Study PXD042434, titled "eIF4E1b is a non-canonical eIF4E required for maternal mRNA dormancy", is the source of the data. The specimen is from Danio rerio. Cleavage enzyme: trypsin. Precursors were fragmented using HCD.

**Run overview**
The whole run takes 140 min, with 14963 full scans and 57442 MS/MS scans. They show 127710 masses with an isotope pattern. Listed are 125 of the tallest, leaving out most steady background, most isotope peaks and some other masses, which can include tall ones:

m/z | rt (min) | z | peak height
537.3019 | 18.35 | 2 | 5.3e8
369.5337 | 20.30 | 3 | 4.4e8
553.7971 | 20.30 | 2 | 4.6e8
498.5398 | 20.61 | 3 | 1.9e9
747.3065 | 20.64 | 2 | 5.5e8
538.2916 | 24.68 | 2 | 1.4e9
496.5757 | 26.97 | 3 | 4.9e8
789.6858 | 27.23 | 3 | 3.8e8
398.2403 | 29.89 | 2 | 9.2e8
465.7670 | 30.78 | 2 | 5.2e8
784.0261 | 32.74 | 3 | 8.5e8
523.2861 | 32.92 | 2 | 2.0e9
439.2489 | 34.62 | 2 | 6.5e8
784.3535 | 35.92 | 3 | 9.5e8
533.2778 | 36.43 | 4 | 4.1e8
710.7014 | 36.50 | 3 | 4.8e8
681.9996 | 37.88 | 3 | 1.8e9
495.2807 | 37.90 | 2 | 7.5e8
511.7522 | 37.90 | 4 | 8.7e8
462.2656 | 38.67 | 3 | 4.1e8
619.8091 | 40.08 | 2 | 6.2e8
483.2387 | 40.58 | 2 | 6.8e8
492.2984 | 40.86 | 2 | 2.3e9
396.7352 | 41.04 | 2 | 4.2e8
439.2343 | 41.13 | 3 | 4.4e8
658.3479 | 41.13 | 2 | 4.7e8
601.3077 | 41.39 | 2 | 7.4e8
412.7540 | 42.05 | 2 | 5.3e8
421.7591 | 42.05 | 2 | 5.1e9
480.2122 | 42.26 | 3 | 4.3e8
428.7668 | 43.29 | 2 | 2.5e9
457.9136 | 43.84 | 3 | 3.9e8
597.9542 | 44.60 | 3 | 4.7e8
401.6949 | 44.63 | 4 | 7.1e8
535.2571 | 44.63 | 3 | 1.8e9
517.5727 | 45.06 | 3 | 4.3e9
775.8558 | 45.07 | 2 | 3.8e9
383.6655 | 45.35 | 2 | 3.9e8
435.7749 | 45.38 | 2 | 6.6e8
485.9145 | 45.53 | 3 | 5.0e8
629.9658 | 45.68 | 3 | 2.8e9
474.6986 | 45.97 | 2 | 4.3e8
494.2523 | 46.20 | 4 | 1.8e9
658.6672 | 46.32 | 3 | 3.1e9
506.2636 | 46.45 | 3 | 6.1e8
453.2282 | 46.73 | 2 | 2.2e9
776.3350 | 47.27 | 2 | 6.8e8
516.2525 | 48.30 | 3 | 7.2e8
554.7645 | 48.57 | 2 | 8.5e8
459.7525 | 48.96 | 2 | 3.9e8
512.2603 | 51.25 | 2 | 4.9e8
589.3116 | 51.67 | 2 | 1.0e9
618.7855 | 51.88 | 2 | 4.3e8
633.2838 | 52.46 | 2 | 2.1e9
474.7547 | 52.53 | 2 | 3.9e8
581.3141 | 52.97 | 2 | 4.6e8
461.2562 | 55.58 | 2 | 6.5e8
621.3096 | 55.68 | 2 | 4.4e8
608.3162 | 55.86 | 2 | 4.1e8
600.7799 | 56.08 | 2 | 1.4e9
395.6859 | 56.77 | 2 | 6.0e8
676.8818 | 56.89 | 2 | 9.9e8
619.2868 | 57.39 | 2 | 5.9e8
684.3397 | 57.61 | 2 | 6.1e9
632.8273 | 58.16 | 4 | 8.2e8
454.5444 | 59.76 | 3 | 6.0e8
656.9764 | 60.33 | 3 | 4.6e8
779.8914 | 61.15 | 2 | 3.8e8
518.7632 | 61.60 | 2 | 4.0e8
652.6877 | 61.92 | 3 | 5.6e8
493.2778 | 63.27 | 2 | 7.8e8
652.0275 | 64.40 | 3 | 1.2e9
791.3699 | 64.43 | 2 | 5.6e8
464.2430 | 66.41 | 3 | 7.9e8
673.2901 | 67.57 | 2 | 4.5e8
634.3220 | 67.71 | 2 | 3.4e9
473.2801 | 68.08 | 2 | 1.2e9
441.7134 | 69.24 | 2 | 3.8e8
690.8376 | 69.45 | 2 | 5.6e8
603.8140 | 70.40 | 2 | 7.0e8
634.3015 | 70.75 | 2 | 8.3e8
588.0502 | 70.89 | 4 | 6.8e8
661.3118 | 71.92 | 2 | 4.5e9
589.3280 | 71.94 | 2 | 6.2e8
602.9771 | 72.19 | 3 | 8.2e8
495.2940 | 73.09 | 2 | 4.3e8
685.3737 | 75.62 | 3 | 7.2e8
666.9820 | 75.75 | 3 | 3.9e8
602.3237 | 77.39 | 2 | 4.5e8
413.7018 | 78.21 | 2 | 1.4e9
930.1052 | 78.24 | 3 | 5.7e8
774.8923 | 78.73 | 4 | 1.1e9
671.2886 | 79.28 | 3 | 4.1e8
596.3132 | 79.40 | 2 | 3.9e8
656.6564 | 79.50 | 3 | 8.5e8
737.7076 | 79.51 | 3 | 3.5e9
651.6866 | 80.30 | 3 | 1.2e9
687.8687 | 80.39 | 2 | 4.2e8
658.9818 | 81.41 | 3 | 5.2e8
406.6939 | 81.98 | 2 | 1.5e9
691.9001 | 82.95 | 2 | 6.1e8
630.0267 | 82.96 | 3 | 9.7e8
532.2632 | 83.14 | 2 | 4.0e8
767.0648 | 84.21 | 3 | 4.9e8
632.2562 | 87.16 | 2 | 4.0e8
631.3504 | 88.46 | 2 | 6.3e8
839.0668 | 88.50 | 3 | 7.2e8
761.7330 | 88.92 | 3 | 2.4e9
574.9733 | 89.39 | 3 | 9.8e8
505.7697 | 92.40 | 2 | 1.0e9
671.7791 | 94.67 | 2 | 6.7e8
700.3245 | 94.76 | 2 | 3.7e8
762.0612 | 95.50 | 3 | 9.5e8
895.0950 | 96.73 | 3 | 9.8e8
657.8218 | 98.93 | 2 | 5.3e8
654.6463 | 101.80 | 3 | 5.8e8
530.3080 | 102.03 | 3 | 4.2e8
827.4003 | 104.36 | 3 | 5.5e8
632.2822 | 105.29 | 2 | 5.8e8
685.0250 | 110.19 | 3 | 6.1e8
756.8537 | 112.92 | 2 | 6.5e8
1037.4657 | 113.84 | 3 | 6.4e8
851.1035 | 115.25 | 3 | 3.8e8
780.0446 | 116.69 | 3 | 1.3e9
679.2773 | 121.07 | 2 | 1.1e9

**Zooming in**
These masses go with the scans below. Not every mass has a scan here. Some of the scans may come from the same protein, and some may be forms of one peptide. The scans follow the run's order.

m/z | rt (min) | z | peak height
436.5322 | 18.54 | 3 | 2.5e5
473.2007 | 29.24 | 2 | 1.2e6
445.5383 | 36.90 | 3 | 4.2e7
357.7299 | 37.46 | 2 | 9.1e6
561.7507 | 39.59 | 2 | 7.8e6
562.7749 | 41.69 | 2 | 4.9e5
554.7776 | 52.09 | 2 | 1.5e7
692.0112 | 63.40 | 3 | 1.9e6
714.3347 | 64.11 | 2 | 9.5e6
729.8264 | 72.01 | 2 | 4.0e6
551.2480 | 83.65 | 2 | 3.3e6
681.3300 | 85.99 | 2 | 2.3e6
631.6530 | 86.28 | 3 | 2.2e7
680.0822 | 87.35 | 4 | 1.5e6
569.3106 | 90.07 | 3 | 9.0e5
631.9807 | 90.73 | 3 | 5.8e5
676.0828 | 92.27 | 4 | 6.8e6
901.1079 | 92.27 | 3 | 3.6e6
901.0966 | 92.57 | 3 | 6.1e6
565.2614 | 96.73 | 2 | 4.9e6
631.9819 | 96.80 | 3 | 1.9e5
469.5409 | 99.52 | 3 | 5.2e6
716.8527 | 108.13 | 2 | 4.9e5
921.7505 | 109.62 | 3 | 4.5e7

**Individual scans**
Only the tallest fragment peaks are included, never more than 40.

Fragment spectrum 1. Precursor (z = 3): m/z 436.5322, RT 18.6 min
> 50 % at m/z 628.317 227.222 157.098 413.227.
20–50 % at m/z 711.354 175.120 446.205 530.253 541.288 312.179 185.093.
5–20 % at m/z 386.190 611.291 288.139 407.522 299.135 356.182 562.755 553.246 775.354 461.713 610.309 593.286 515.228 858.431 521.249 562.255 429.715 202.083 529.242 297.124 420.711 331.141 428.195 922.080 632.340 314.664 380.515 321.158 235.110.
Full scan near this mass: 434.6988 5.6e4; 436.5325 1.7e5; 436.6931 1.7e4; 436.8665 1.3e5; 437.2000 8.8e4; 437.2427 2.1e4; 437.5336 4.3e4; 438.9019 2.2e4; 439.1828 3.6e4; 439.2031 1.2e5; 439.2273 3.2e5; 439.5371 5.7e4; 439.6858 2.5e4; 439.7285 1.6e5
Assignment: SPGGSFM(ox)SQTHR
Match confidence: very strong
Alternative assignments: n/a
Protein: Caprin-2 (caprin2, Q5RJ80)
Peak assignments: 157.098 -> a2, 175.120 -> y1, 185.093 -> b2, 202.083 -> int GGS, 235.110 -> int SF, 299.135 -> b4, 312.179 -> y2, 314.664 -> y5++, 407.522 -> y11+++, 413.227 -> y3, 429.715 -> y7-CH4SO++, 446.205 -> int PGGSF, 461.713 -> y7++, 515.228 -> b6-H2O, 530.253 -> y10-CH4SO++, 541.288 -> y4, 553.246 -> y10-H2O++, 562.255 -> y10++, 562.755 -> y10++ M+1, 610.309 -> y5-H2O, 611.291 -> y5-NH3, 628.317 -> y5, 711.354 -> y6-CH4SO, 775.354 -> y6, 858.431 -> y7-CH4SO

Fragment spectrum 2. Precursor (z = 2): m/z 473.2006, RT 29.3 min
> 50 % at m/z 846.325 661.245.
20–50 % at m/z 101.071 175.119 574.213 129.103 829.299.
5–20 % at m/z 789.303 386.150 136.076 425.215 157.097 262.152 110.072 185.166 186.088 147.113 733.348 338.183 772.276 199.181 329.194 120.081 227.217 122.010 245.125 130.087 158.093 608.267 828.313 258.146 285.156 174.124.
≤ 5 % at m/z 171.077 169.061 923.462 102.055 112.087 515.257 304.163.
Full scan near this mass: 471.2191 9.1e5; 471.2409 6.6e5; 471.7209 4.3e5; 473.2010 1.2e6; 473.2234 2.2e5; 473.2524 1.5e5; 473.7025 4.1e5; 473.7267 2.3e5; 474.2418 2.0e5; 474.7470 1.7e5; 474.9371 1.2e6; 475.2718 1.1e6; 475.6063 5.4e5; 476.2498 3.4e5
Assignment: VGQSC[+45.9877]YSR
Match confidence: strong
Alternative assignments: n/a
Protein: Caprin-2 (caprin2, Q5RJ80)
Peak assignments: 101.071 -> imm(Q), 112.087 -> imm(R-NH3), 129.103 -> a2, 136.076 -> imm(Y), 157.097 -> b2, 158.093 -> y1-NH3, 175.119 -> y1, 186.088 -> int GQ, 245.125 -> y2-NH3, 262.152 -> y2, 285.156 -> b3, 386.150 -> y6-H2O++, 425.215 -> y3, 574.213 -> y4, 661.245 -> y5, 772.276 -> y6-NH3, 789.303 -> y6, 828.313 -> y7-H2O, 829.299 -> y7-NH3, 846.325 -> y7

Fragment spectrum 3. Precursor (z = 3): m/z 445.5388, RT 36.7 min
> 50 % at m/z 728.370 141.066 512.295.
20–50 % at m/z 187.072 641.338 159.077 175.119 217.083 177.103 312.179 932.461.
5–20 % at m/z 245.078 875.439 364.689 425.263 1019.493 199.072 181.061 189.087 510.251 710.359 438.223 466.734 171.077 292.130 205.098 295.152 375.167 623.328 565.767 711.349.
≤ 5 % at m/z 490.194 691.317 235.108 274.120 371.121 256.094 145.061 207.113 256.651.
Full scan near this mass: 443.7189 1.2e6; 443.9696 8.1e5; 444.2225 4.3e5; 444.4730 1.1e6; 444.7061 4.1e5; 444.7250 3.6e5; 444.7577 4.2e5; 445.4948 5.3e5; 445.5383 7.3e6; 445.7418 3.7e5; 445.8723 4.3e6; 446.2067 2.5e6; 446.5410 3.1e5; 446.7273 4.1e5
Assignment: ADESGFSESIHR
Match confidence: very strong
Alternative assignments: n/a
Protein: Caprin-2 (caprin2, Q5RJ80)
Peak assignments: 145.061 -> int SG, 159.077 -> a2, 175.119 -> y1, 177.103 -> int GF-CO, 187.072 -> b2, 189.087 -> int ES-CO, 199.072 -> int ES-H2O, 205.098 -> int GF, 207.113 -> int FS-CO, 217.083 -> int ES, 235.108 -> int FS, 245.078 -> int DE, 256.651 -> y4++, 274.120 -> int SGF-H2O, 292.130 -> int SGF, 295.152 -> y2-NH3, 312.179 -> y2, 364.689 -> y6++, 425.263 -> y3, 438.223 -> y7++, 466.734 -> y8++, 510.251 -> y9++, 512.295 -> y4, 565.767 -> y10-H2O++, 623.328 -> y5-H2O, 641.338 -> y5, 710.359 -> y6-H2O, 711.349 -> y6-NH3, 728.370 -> y6, 875.439 -> y7, 932.461 -> y8, 1019.493 -> y9

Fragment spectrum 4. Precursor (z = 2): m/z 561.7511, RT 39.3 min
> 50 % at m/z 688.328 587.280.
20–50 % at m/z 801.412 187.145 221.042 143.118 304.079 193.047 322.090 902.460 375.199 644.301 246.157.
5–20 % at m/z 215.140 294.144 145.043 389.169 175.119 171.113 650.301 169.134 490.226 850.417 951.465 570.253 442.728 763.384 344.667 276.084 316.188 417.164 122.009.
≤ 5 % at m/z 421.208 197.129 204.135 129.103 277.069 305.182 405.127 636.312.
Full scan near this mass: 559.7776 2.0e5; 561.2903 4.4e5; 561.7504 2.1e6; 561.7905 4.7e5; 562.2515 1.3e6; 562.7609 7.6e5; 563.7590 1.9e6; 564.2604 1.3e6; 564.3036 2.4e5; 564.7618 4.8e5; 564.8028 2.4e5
Assignment: C[+45.9877]ATITPDEAR
Match confidence: strong
Alternative assignments: n/a
Protein: Isocitrate dehydrogenase [NADP] (idh2, Q7ZUP6)
Peak assignments: 122.009 -> a1, 175.119 -> y1, 187.145 -> int TI-CO, 193.047 -> a2, 197.129 -> int TI-H2O, 215.140 -> int TI, 221.042 -> b2, 246.157 -> y2, 294.144 -> y5++, 304.079 -> b3-H2O, 316.188 -> int TIT, 322.090 -> b3, 344.667 -> y6++, 375.199 -> y3, 417.164 -> b4-H2O, 442.728 -> y8-H2O++, 490.226 -> y4, 570.253 -> y5-NH3, 587.280 -> y5, 688.328 -> y6, 801.412 -> y7, 902.460 -> y8

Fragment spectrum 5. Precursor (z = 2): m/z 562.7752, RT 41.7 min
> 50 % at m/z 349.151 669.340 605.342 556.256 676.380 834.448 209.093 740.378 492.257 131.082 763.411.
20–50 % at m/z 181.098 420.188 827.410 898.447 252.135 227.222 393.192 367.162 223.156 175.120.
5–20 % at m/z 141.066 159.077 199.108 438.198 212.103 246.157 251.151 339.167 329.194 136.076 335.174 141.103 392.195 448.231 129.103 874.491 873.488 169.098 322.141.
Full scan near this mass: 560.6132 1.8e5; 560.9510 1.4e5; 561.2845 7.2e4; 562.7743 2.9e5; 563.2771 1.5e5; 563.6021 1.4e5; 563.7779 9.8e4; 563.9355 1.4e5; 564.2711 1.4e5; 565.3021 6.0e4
Assignment: EPASALYM(ox)AR
Match confidence: very strong
Alternative assignments: n/a
Protein: Caprin-2 (caprin2, Q5RJ80)
Peak assignments: 136.076 -> imm(Y), 175.120 -> y1, 199.108 -> a2, 209.093 -> b2-H2O, 246.157 -> y2, 329.194 -> y3-CH4SO, 335.174 -> y5++, 367.162 -> b4-H2O, 393.192 -> y3, 438.198 -> b5-H2O, 492.257 -> y4-CH4SO, 556.256 -> y4, 605.342 -> y5-CH4SO, 669.340 -> y5, 676.380 -> y6-CH4SO, 740.378 -> y6, 763.411 -> y7-CH4SO, 827.410 -> y7, 834.448 -> y8-CH4SO, 898.447 -> y8

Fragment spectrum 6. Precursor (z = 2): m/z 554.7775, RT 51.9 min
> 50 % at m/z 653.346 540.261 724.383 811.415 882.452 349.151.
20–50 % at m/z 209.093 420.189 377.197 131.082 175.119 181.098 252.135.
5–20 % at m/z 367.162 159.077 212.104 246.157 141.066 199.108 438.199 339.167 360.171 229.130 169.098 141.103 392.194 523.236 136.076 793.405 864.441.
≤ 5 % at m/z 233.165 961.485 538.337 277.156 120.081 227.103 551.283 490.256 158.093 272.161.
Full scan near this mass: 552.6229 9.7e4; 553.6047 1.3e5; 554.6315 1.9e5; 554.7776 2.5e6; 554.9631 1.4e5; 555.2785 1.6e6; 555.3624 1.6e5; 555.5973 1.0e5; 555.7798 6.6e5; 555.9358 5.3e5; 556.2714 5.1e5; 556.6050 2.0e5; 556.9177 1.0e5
Relative to scan 5, the neutral mass is about 16.00 Da lighter. Shared peaks include scan 5's y1 and y2. Shifted by that mass: that scan's y3 to 377.197, y4 to 540.261, y5 to 653.346, y6 to 724.383, y7 to 811.415.
Assignment: EPASALYMAR
Match confidence: very strong
Alternative assignments: n/a
Protein: Caprin-2 (caprin2, Q5RJ80)
Peak assignments: 131.082 -> int AS-CO, 136.076 -> imm(Y), 141.066 -> int AS-H2O, 141.103 -> int PA-CO, 158.093 -> y1-NH3, 159.077 -> int AS, 169.098 -> int PA, 175.119 -> y1, 199.108 -> a2, 209.093 -> b2-H2O, 227.103 -> b2, 229.130 -> y2-NH3, 246.157 -> y2, 272.161 -> int SAL, 277.156 -> int LY, 360.171 -> y3-NH3, 367.162 -> b4-H2O, 377.197 -> y3, 438.199 -> b5-H2O, 490.256 -> y9++, 523.236 -> y4-NH3, 540.261 -> y4, 551.283 -> b6-H2O, 653.346 -> y5, 724.383 -> y6, 793.405 -> y7-H2O, 811.415 -> y7, 864.441 -> y8-H2O, 882.452 -> y8

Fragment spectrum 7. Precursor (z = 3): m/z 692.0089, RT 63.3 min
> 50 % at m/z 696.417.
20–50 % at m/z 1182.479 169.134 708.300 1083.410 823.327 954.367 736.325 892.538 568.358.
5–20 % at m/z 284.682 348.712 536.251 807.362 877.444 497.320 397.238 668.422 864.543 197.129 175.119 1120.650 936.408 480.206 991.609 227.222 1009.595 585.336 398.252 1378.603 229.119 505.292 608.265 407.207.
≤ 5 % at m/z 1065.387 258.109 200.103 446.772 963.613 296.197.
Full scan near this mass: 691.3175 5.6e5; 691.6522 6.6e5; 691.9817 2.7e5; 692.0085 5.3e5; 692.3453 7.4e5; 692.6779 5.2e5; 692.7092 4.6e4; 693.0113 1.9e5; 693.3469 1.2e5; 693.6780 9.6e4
Assignment: RIQVAQPVVEMDGDEMTR
Match confidence: very strong
Alternative assignments: n/a
Protein: Isocitrate dehydrogenase [NADP] (idh2, Q7ZUP6)
Peak assignments: 169.134 -> int PV-CO, 175.119 -> y1, 197.129 -> int PV, 200.103 -> int AQ, 229.119 -> int VE, 284.682 -> b5++, 296.197 -> int PVV, 348.712 -> b6++, 397.238 -> b7++, 398.252 -> b3, 407.207 -> y3, 446.772 -> b8++, 497.320 -> b4, 536.251 -> y4, 568.358 -> b5, 668.422 -> a6, 696.417 -> b6, 708.300 -> y6, 823.327 -> y7, 864.543 -> a8, 892.538 -> b8, 954.367 -> y8, 963.613 -> a9, 991.609 -> b9, 1083.410 -> y9, 1120.650 -> b10, 1182.479 -> y10, 1378.603 -> y12

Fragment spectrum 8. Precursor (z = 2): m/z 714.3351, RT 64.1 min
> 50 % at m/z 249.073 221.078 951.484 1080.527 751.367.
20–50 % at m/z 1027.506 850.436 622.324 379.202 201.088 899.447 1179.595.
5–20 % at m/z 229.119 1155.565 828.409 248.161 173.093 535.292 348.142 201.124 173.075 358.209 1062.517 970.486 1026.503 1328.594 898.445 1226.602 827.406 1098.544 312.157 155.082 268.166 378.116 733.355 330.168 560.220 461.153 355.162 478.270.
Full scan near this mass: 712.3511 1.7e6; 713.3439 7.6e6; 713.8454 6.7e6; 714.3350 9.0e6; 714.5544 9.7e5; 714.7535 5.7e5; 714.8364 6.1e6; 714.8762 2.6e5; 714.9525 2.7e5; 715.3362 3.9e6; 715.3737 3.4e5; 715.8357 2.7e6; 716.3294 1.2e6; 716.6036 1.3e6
Assignment: VC[+45.9877]VETVESGVMTK
Match confidence: strong
Alternative assignments: n/a
Protein: Isocitrate dehydrogenase [NADP] (idh2, Q7ZUP6)
Peak assignments: 201.124 -> int TV, 221.078 -> a2, 229.119 -> int VE, 248.161 -> y2, 249.073 -> b2, 312.157 -> int VET-H2O, 330.168 -> int VET, 348.142 -> b3, 378.116 -> int C[+45.9877]VE, 379.202 -> y3, 478.270 -> y4, 535.292 -> y5, 560.220 -> b5-H2O, 622.324 -> y6, 733.355 -> y7-H2O, 751.367 -> y7, 850.436 -> y8, 951.484 -> y9, 1062.517 -> y10-H2O, 1080.527 -> y10, 1179.595 -> y11, 1328.594 -> y12

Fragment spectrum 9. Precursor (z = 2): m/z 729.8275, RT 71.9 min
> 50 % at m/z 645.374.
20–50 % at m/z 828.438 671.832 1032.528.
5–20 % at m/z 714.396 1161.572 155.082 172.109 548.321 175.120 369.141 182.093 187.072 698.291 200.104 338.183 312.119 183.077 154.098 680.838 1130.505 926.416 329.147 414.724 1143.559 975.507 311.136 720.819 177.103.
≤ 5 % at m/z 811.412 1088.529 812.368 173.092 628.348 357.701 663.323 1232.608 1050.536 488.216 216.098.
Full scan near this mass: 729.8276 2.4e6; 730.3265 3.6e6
Assignment: QAEGFNS(ph)PPLYR
Match confidence: very strong
Alternative assignments: n/a
Protein: Caprin-2 (caprin2, Q5RJ80)
Peak assignments: 172.109 -> a2, 175.120 -> y1, 182.093 -> b2-H2O, 183.077 -> b2-NH3, 187.072 -> int EG, 200.104 -> b2, 311.136 -> b3-H2O, 312.119 -> b3-NH3, 329.147 -> b3, 338.183 -> y2, 357.701 -> y6-H3PO4++, 369.141 -> b4-NH3, 414.724 -> y7-H3PO4++, 548.321 -> y4, 628.348 -> y5-NH3, 645.374 -> y5, 680.838 -> precursor-H3PO4++, 714.396 -> y6-H3PO4, 720.819 -> precursor-H2O++, 812.368 -> y6, 828.438 -> y7-H3PO4, 926.416 -> y7, 975.507 -> y8-H3PO4, 1032.528 -> y9-H3PO4, 1130.505 -> y9, 1161.572 -> y10-H3PO4, 1232.608 -> y11-H3PO4

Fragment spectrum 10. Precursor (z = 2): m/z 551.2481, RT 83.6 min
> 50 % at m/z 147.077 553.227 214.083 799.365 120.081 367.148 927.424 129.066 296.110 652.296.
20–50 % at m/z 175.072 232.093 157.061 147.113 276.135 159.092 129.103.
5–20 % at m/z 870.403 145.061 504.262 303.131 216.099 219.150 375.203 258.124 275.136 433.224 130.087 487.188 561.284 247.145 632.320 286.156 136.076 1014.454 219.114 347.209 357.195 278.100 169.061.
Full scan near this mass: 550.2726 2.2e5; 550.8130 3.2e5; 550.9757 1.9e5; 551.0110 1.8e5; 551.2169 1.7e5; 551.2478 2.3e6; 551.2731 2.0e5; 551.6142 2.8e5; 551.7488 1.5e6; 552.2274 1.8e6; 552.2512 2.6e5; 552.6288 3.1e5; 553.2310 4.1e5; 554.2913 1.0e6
Assignment: SSGAFVWAC[+45.9877]K
Match confidence: strong
Alternative assignments: n/a
Protein: Isocitrate dehydrogenase [NADP] (idh2, Q7ZUP6)
Peak assignments: 120.081 -> imm(F), 129.066 -> int GA, 129.103 -> y1-H2O, 130.087 -> y1-NH3, 145.061 -> int SG, 147.077 -> a2, 147.113 -> y1, 157.061 -> b2-H2O, 159.092 -> imm(W), 175.072 -> b2, 214.083 -> b3-H2O, 216.099 -> int SGA, 219.114 -> int AF, 219.150 -> int FV-CO, 232.093 -> b3, 247.145 -> int FV, 258.124 -> int WA, 275.136 -> a4, 276.135 -> int GAF, 278.100 -> y2-H2O, 286.156 -> int VW, 296.110 -> y2, 303.131 -> b4, 357.195 -> int VWA, 367.148 -> y3, 375.203 -> int GAFV, 433.224 -> int FVW, 504.262 -> int AFVW, 553.227 -> y4, 652.296 -> y5, 799.365 -> y6, 870.403 -> y7, 927.424 -> y8, 1014.454 -> y9

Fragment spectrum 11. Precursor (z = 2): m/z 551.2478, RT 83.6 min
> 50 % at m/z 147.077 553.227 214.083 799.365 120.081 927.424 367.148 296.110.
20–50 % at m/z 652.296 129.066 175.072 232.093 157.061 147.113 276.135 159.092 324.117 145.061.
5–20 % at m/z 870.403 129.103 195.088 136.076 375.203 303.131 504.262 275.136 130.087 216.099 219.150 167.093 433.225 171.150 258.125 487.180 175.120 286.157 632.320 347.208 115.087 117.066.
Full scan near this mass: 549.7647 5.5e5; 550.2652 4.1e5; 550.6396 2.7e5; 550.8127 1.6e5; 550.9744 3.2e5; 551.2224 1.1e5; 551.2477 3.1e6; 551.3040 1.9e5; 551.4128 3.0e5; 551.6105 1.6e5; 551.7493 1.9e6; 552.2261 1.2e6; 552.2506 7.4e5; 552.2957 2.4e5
The same precursor as scan 10 and at about the same time. Shared peaks include scan 10's y1, y2, y3, y4, y5, y6, y7 and y8.
Assignment: SSGAFVWAC[+45.9877]K
Match confidence: strong
Alternative assignments: n/a
Protein: Isocitrate dehydrogenase [NADP] (idh2, Q7ZUP6)
Peak assignments: 117.066 -> int SG-CO, 120.081 -> imm(F), 129.066 -> int GA, 129.103 -> y1-H2O, 130.087 -> y1-NH3, 145.061 -> int SG, 147.077 -> a2, 147.113 -> y1, 157.061 -> b2-H2O, 159.092 -> imm(W), 175.072 -> b2, 214.083 -> b3-H2O, 216.099 -> int SGA, 232.093 -> b3, 258.125 -> int WA, 275.136 -> a4, 276.135 -> int GAF, 286.157 -> int VW, 296.110 -> y2, 303.131 -> b4, 367.148 -> y3, 375.203 -> int GAFV, 433.225 -> int FVW, 504.262 -> int AFVW, 553.227 -> y4, 652.296 -> y5, 799.365 -> y6, 870.403 -> y7, 927.424 -> y8

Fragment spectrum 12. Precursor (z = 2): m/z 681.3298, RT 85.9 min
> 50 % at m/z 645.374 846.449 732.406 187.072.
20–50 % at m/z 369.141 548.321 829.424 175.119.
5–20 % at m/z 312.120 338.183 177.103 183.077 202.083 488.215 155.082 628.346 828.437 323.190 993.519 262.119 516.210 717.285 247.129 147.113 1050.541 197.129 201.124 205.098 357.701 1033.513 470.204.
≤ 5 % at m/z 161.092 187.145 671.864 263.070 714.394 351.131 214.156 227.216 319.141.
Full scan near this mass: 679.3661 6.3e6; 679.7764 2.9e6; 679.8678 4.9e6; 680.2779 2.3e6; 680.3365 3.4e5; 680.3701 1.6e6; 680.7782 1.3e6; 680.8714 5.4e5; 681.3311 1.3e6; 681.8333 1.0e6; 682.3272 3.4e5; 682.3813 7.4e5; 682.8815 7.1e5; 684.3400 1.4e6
Relative to scan 9, the neutral mass is about 97.00 Da lighter. The peaks in common include that scan's y1, y2, y4 and y5.
Assignment: (pyro)-QAEGFNSPPLYR
Match confidence: very strong
Alternative assignments: n/a
Protein: Caprin-2 (caprin2, Q5RJ80)
Peak assignments: 155.082 -> a2, 175.119 -> y1, 177.103 -> int GF-CO, 183.077 -> b2, 187.072 -> int EG, 202.083 -> int NS, 205.098 -> int GF, 262.119 -> int FN, 312.120 -> b3, 319.141 -> int GFN, 338.183 -> y2, 351.131 -> b4-H2O, 357.701 -> y6-H2O++, 369.141 -> b4, 488.215 -> a5, 516.210 -> b5, 548.321 -> y4, 628.346 -> y5-NH3, 645.374 -> y5, 714.394 -> y6-H2O, 717.285 -> b7, 732.406 -> y6, 828.437 -> y7-H2O, 829.424 -> y7-NH3, 846.449 -> y7, 993.519 -> y8, 1033.513 -> y9-NH3, 1050.541 -> y9

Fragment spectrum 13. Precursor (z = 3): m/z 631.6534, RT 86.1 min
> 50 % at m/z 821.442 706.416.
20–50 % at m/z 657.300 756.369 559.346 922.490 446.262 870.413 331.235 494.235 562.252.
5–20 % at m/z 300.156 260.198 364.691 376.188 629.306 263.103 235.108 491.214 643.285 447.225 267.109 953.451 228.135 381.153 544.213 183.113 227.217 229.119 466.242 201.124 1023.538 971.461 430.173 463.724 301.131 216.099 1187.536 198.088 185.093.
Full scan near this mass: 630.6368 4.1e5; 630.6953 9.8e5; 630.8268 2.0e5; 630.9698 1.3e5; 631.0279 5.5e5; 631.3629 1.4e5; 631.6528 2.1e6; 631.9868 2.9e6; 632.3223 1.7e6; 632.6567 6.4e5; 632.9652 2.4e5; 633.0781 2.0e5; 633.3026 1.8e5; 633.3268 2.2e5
Assignment: LNEHYVNTTDFLDAIK
Match confidence: very strong
Alternative assignments: n/a
Protein: Isocitrate dehydrogenase [NADP] (idh2, Q7ZUP6)
Peak assignments: 198.088 -> int NT-H2O, 201.124 -> int LD-CO, 216.099 -> int NT, 228.135 -> b2, 229.119 -> int LD, 235.108 -> int DF-CO, 260.198 -> y2, 263.103 -> int DF, 267.109 -> int EH, 300.156 -> int LDA, 301.131 -> int HY, 331.235 -> y3, 376.188 -> int DFL, 381.153 -> int NEH, 430.173 -> int EHY, 446.262 -> y4, 447.225 -> int FLDA, 466.242 -> a4, 491.214 -> int DFLD, 494.235 -> b4, 544.213 -> int NEHY, 559.346 -> y5, 629.306 -> a5, 657.300 -> b5, 706.416 -> y6, 756.369 -> b6, 821.442 -> y7, 870.413 -> b7, 922.490 -> y8, 953.451 -> b8-H2O, 971.461 -> b8, 1023.538 -> y9, 1187.536 -> b10

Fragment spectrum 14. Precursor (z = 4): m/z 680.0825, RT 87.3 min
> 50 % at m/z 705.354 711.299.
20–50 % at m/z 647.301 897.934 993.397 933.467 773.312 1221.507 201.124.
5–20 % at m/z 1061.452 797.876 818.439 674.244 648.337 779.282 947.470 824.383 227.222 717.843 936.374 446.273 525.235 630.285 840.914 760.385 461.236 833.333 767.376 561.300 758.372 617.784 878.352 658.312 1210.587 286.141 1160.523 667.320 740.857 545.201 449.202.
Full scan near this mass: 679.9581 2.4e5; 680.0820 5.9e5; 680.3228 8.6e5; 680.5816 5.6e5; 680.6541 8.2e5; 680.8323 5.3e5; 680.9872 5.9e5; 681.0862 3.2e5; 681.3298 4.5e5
Assignment: SISAENPFHNIHSVFNVIGESSGM(ox)K
Match confidence: strong
Alternative assignments: n/a
Protein: Caprin-2 (caprin2, Q5RJ80)
Peak assignments: 201.124 -> b2, 461.236 -> y5-CH4SO, 525.235 -> y5, 647.301 -> y7-CH4SO, 711.299 -> y7, 717.843 -> b13++, 758.372 -> b14-H2O++, 760.385 -> y8-CH4SO, 767.376 -> b14++, 824.383 -> y8, 840.914 -> b15++, 897.934 -> b16++, 947.470 -> b17++, 1210.587 -> b11

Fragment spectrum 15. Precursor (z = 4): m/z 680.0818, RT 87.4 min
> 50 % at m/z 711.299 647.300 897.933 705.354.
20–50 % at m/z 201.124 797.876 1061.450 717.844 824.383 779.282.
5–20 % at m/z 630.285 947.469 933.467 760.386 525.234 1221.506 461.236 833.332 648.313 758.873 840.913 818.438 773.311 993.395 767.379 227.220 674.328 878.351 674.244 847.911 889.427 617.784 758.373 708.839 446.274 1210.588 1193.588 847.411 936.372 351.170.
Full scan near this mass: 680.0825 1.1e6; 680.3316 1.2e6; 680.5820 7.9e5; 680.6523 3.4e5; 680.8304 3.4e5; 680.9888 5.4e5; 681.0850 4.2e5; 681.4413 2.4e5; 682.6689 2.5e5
Same precursor as scan 14 and at about the same time. The peaks in common include scan 14's b13++, b14++, b15++, b16++, b17++, y5, y7 and y8.
Assignment: SISAENPFHNIHSVFNVIGESSGM(ox)K
Match confidence: strong
Alternative assignments: n/a
Protein: Caprin-2 (caprin2, Q5RJ80)
Peak assignments: 201.124 -> b2, 351.170 -> y3, 461.236 -> y5-CH4SO, 525.234 -> y5, 647.300 -> y7-CH4SO, 674.328 -> b12++, 708.839 -> b13-H2O++, 711.299 -> y7, 717.844 -> b13++, 758.373 -> b14-H2O++, 758.873 -> b14-H2O++ M+1, 760.386 -> y8-CH4SO, 767.379 -> b14++, 824.383 -> y8, 840.913 -> b15++, 889.427 -> b16-NH3++, 897.933 -> b16++, 947.469 -> b17++, 1210.588 -> b11

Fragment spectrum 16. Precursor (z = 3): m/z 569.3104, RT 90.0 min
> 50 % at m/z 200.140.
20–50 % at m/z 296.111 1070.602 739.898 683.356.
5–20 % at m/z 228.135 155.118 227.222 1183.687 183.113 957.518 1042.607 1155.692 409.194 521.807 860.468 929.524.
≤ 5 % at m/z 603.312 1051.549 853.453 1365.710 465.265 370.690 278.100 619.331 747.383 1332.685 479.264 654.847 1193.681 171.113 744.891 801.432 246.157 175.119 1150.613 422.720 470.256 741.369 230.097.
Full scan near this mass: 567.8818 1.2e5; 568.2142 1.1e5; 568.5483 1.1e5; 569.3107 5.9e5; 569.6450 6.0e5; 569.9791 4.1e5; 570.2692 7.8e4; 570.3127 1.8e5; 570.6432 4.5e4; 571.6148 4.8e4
Assignment: NILGGTVFREPIIC[+45.9877]K
Match confidence: strong
Alternative assignments: n/a
Protein: Isocitrate dehydrogenase [NADP] (idh2, Q7ZUP6)
Peak assignments: 171.113 -> int LG, 200.140 -> a2, 228.135 -> b2, 278.100 -> y2-H2O, 296.111 -> y2, 409.194 -> y3, 619.331 -> y5, 654.847 -> y11++, 683.356 -> y12++, 739.898 -> y13++, 1051.549 -> y8, 1150.613 -> y9, 1365.710 -> y12

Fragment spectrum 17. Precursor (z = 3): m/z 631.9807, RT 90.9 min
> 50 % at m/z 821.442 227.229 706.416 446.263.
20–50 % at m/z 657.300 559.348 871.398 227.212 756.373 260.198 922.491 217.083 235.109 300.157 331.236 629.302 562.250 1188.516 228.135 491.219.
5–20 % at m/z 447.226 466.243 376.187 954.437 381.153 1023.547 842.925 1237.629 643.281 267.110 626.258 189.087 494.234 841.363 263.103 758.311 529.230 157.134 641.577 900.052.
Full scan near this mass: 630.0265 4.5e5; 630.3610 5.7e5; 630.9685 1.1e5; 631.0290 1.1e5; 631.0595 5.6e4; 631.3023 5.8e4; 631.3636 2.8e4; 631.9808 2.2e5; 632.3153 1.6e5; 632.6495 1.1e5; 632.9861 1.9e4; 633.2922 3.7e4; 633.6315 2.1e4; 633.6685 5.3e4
Against scan 13, this peptide measures about 0.98 Da heavier. Recurring here: that scan's y2, y3, y4, y5, y6, y7, y8 and y9. Shifted by that mass: scan 13's b7 to 871.398, b10 to 1188.516.
Assignment: LNEHYVN(deam)TTDFLDAIK
Match confidence: very strong
Alternative assignments: n/a
Protein: Isocitrate dehydrogenase [NADP] (idh2, Q7ZUP6)
Peak assignments: 189.087 -> int N(deam)T-CO, 217.083 -> int N(deam)T, 228.135 -> b2, 235.109 -> int DF-CO, 260.198 -> y2, 263.103 -> int DF, 267.110 -> int EH, 300.157 -> int LDA, 331.236 -> y3, 376.187 -> int DFL, 381.153 -> int NEH, 446.263 -> y4, 447.226 -> int FLDA, 466.243 -> a4, 491.219 -> int DFLD, 494.234 -> b4, 559.348 -> y5, 629.302 -> a5, 657.300 -> b5, 706.416 -> y6, 756.373 -> b6, 821.442 -> y7, 871.398 -> b7, 922.491 -> y8, 954.437 -> b8-H2O, 1023.547 -> y9, 1188.516 -> b10, 1237.629 -> y11

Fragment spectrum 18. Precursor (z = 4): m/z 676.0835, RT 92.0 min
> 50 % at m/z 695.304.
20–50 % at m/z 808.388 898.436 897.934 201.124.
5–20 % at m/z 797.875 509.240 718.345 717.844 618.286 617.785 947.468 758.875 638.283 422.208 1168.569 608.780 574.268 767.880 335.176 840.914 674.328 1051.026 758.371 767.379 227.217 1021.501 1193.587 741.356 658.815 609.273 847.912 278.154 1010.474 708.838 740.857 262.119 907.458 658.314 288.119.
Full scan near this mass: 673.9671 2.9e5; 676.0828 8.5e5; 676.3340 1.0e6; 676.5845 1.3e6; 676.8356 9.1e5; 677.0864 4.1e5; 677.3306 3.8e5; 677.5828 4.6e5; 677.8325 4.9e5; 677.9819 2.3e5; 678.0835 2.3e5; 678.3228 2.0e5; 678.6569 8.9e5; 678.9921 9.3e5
Against scan 15, the neutral mass is about 15.99 Da lighter. The peaks in common include that scan's b2, b12++, b13++, b14++, b15++, b16++ and b17++. Moved by the same mass: that scan's y3 to 335.176, y5 to 509.240, y7 to 695.304, y8 to 808.388.
Assignment: SISAENPFHNIHSVFNVIGESSGMK
Match confidence: very strong
Alternative assignments: n/a
Protein: Caprin-2 (caprin2, Q5RJ80)
Peak assignments: 201.124 -> b2, 262.119 -> int FN, 278.154 -> y2, 288.119 -> int SAE, 335.176 -> y3, 422.208 -> y4, 509.240 -> y5, 638.283 -> y6, 674.328 -> b12++, 695.304 -> y7, 708.838 -> b13-H2O++, 717.844 -> b13++, 718.345 -> b13++ M+1, 758.371 -> b14-H2O++, 758.875 -> b14-H2O++ M+1, 767.379 -> b14++, 767.880 -> b14++ M+1, 808.388 -> y8, 840.914 -> b15++, 897.934 -> b16++, 898.436 -> b16++ M+1, 907.458 -> y9, 947.468 -> b17++, 1021.501 -> y10, 1168.569 -> y11

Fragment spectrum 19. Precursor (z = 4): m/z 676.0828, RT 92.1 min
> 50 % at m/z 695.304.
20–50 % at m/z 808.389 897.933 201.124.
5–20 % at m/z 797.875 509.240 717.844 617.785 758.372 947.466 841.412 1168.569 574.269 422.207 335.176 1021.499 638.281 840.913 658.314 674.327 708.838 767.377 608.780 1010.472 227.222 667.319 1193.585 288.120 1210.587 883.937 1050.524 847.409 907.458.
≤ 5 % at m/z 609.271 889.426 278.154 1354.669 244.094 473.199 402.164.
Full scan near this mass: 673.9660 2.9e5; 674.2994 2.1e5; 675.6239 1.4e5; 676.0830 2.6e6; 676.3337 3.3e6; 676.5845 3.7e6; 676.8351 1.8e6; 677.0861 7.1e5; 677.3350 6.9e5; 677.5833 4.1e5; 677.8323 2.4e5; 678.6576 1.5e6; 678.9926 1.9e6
Same precursor as scan 18 and at about the same time. Shared peaks include scan 18's y4, y5, y6, y7, y8, y9, y10 and y11.
Assignment: SISAENPFHNIHSVFNVIGESSGMK
Match confidence: very strong
Alternative assignments: n/a
Protein: Caprin-2 (caprin2, Q5RJ80)
Peak assignments: 201.124 -> b2, 244.094 -> int EN, 278.154 -> y2, 288.120 -> int SAE, 335.176 -> y3, 402.164 -> int SAEN, 422.207 -> y4, 509.240 -> y5, 638.281 -> y6, 674.327 -> b12++, 695.304 -> y7, 708.838 -> b13-H2O++, 717.844 -> b13++, 758.372 -> b14-H2O++, 767.377 -> b14++, 808.389 -> y8, 840.913 -> b15++, 841.412 -> b15++ M+1, 889.426 -> b16-NH3++, 897.933 -> b16++, 907.458 -> y9, 947.466 -> b17++, 1021.499 -> y10, 1050.524 -> y19++, 1168.569 -> y11, 1210.587 -> b11, 1354.669 -> y13

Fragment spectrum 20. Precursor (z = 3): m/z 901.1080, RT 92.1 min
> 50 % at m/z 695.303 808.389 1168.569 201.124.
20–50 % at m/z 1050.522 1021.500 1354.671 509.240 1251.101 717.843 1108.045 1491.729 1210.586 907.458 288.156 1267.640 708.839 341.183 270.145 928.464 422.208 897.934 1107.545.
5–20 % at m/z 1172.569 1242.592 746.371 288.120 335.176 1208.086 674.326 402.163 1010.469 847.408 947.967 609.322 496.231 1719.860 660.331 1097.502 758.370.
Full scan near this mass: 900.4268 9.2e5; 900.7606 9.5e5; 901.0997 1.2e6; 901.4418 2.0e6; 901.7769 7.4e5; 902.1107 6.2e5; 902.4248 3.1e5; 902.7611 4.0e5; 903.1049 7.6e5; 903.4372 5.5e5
Same neutral mass as scan 19, in a different charge state and at about the same time. Recurring here: that scan's y5, y7, y8, y9, y10, y11, y13 and y19++.
Assignment: SISAENPFHNIHSVFNVIGESSGMK
Match confidence: very strong
Alternative assignments: n/a
Protein: Caprin-2 (caprin2, Q5RJ80)
Peak assignments: 201.124 -> b2, 270.145 -> b3-H2O, 288.120 -> int SAE, 288.156 -> b3, 335.176 -> y3, 341.183 -> b4-H2O, 402.163 -> int SAEN, 422.208 -> y4, 496.231 -> int NPFH, 509.240 -> y5, 674.326 -> b12++, 695.303 -> y7, 708.839 -> b13-H2O++, 717.843 -> b13++, 746.371 -> y14++, 758.370 -> b14-H2O++, 808.389 -> y8, 897.934 -> b16++, 907.458 -> y9, 928.464 -> y17++, 1021.500 -> y10, 1050.522 -> y19++, 1097.502 -> b10, 1107.545 -> y20++, 1108.045 -> y20++ M+1, 1168.569 -> y11, 1210.586 -> b11, 1242.592 -> y23-NH3++, 1251.101 -> y23++, 1267.640 -> y12, 1354.671 -> y13, 1491.729 -> y14

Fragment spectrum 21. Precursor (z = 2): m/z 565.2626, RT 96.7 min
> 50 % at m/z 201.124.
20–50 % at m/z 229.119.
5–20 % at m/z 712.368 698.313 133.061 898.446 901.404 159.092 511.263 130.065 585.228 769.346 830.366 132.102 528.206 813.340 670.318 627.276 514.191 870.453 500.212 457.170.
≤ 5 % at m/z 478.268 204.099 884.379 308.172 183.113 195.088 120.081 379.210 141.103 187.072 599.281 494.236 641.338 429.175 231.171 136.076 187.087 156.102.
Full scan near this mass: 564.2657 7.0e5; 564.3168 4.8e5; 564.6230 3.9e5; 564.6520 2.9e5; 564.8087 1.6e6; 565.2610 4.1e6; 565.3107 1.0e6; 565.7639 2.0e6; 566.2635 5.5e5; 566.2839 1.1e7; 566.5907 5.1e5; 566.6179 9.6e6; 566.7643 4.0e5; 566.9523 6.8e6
Assignment: DLAGC[+45.9877]IHGLAN
Match confidence: strong
Alternative assignments: n/a
Protein: Isocitrate dehydrogenase [NADP] (idh2, Q7ZUP6)
Peak assignments: 133.061 -> y1, 187.072 -> y2-NH3, 195.088 -> int HG, 201.124 -> a2, 204.099 -> y2, 229.119 -> b2, 308.172 -> int IHG, 379.210 -> int HGLA, 457.170 -> int GC[+45.9877]IH, 494.236 -> y5-NH3, 511.263 -> y5, 813.340 -> b8, 830.366 -> y8, 884.379 -> y9-NH3, 901.404 -> y9

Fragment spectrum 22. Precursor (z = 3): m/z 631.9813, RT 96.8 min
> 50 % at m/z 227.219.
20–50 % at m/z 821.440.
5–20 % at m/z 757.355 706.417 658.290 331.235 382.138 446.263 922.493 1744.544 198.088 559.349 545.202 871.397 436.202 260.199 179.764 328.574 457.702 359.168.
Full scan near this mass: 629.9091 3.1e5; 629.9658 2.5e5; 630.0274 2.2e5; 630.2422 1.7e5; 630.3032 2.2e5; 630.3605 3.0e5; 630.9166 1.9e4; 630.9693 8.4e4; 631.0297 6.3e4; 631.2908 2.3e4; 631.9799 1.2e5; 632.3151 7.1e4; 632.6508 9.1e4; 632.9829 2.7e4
Same precursor as scan 17, but 6 min later. A modification may sit on another residue here, which would move the fragments between the two sites. Shared peaks include scan 17's b7, y2, y3, y4, y5, y6, y7 and y8.
Assignment: LN(deam)EHYVNTTDFLDAIK
Match confidence: strong
Alternative assignments: n/a
Protein: Isocitrate dehydrogenase [NADP] (idh2, Q7ZUP6)
Peak assignments: 260.199 -> y2, 331.235 -> y3, 382.138 -> int N(deam)EH, 436.202 -> b7++, 446.263 -> y4, 545.202 -> int N(deam)EHY, 559.349 -> y5, 658.290 -> b5, 706.417 -> y6, 757.355 -> b6, 821.440 -> y7, 871.397 -> b7, 922.493 -> y8

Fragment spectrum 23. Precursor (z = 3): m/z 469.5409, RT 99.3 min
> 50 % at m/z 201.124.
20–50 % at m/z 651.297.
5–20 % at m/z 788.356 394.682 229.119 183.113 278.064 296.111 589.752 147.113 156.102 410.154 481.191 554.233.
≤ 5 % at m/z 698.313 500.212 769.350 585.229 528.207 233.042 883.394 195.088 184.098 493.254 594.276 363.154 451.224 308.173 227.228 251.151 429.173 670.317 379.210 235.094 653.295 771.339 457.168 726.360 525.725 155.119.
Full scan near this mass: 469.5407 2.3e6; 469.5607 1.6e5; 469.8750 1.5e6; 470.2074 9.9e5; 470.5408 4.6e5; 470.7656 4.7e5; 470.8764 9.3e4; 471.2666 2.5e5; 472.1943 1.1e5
Compared with scan 21, this peptide measures about 277.09 Da heavier. The peaks in common include that scan's b2. Shifted by that mass: scan 21's y1 to 410.154 (y3 here), y2 to 481.191 (y4 here), y5 to 788.356 (y7 here).
Assignment: DLAGC[+45.9877]IHGLANC[+45.9877]K
Match confidence: strong
Alternative assignments: n/a
Protein: Isocitrate dehydrogenase [NADP] (idh2, Q7ZUP6)
Peak assignments: 147.113 -> y1, 195.088 -> int HG, 201.124 -> a2, 229.119 -> b2, 251.151 -> int IH, 278.064 -> int AGC[+45.9877], 296.111 -> y2, 308.173 -> int IHG, 379.210 -> int HGLA, 394.682 -> y7++, 410.154 -> y3, 451.224 -> y8++, 457.168 -> int GC[+45.9877]IH, 481.191 -> y4, 525.725 -> y9++, 554.233 -> y10++, 589.752 -> y11++, 594.276 -> y5, 651.297 -> y6, 788.356 -> y7

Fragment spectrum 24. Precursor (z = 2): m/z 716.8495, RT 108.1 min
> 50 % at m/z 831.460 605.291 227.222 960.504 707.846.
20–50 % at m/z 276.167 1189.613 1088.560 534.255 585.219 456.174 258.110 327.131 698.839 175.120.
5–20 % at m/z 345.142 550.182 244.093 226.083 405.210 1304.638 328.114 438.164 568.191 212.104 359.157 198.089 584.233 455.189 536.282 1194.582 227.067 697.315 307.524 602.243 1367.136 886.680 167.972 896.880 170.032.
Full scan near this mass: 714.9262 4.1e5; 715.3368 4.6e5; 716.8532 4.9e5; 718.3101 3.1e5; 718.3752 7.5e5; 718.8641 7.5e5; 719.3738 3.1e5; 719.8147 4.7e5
Assignment: unknown

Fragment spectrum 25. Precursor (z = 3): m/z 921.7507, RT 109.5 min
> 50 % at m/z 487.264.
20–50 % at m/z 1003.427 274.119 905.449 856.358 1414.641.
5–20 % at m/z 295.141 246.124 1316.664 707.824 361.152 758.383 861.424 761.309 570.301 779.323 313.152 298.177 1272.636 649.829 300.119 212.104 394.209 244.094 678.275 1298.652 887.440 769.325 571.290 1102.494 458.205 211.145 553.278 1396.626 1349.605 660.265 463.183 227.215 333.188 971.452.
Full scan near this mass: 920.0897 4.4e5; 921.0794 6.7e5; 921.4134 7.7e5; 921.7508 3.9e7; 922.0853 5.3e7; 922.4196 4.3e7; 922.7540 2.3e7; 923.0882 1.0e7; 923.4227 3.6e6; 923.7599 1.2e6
Assignment: no reliable match

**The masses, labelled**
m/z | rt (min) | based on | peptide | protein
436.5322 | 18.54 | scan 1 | SPGGSFM(ox)SQTHR | caprin2
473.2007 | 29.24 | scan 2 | VGQSC[+45.9877]YSR | caprin2
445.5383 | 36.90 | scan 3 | ADESGFSESIHR | caprin2
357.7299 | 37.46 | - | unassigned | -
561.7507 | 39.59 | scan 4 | C[+45.9877]ATITPDEAR | idh2
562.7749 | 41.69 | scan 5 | EPASALYM(ox)AR | caprin2
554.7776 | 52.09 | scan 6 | EPASALYMAR | caprin2
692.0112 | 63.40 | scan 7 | RIQVAQPVVEMDGDEMTR | idh2
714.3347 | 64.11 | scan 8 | VC[+45.9877]VETVESGVMTK | idh2
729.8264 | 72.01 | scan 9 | QAEGFNS(ph)PPLYR | caprin2
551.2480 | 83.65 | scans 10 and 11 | SSGAFVWAC[+45.9877]K | idh2
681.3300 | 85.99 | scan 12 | (pyro)-QAEGFNSPPLYR | caprin2
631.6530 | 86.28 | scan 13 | LNEHYVNTTDFLDAIK | idh2
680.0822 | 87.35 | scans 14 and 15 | SISAENPFHNIHSVFNVIGESSGM(ox)K | caprin2
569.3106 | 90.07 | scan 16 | NILGGTVFREPIIC[+45.9877]K | idh2
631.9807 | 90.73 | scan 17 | LNEHYVN(deam)TTDFLDAIK | idh2
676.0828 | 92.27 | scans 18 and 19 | SISAENPFHNIHSVFNVIGESSGMK | caprin2
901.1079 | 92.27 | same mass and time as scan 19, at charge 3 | SISAENPFHNIHSVFNVIGESSGMK | caprin2
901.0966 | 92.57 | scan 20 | SISAENPFHNIHSVFNVIGESSGMK | caprin2
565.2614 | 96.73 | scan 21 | DLAGC[+45.9877]IHGLAN | idh2
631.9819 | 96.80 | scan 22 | LN(deam)EHYVNTTDFLDAIK | idh2
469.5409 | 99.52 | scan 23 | DLAGC[+45.9877]IHGLANC[+45.9877]K | idh2
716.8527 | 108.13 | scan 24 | unassigned | -
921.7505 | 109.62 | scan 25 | unassigned | -

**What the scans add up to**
- Scans 1, 2, 3, 5, 6, 9, 12, 14, 15, 18, 19 and 20: 6 peptides of Caprin-2 (caprin2, Q5RJ80). These scans cover residues 519-530, 573-609, 663-670 and 686-707 of its 914 residues.
- Scans 4, 7, 8, 10, 11, 13, 16, 17, 21, 22 and 23: 8 peptides of Isocitrate dehydrogenase [NADP] (idh2, Q7ZUP6). These scans cover residues 41-58, 111-120, 139-153, 298-307 and 399-440 of its 449 residues.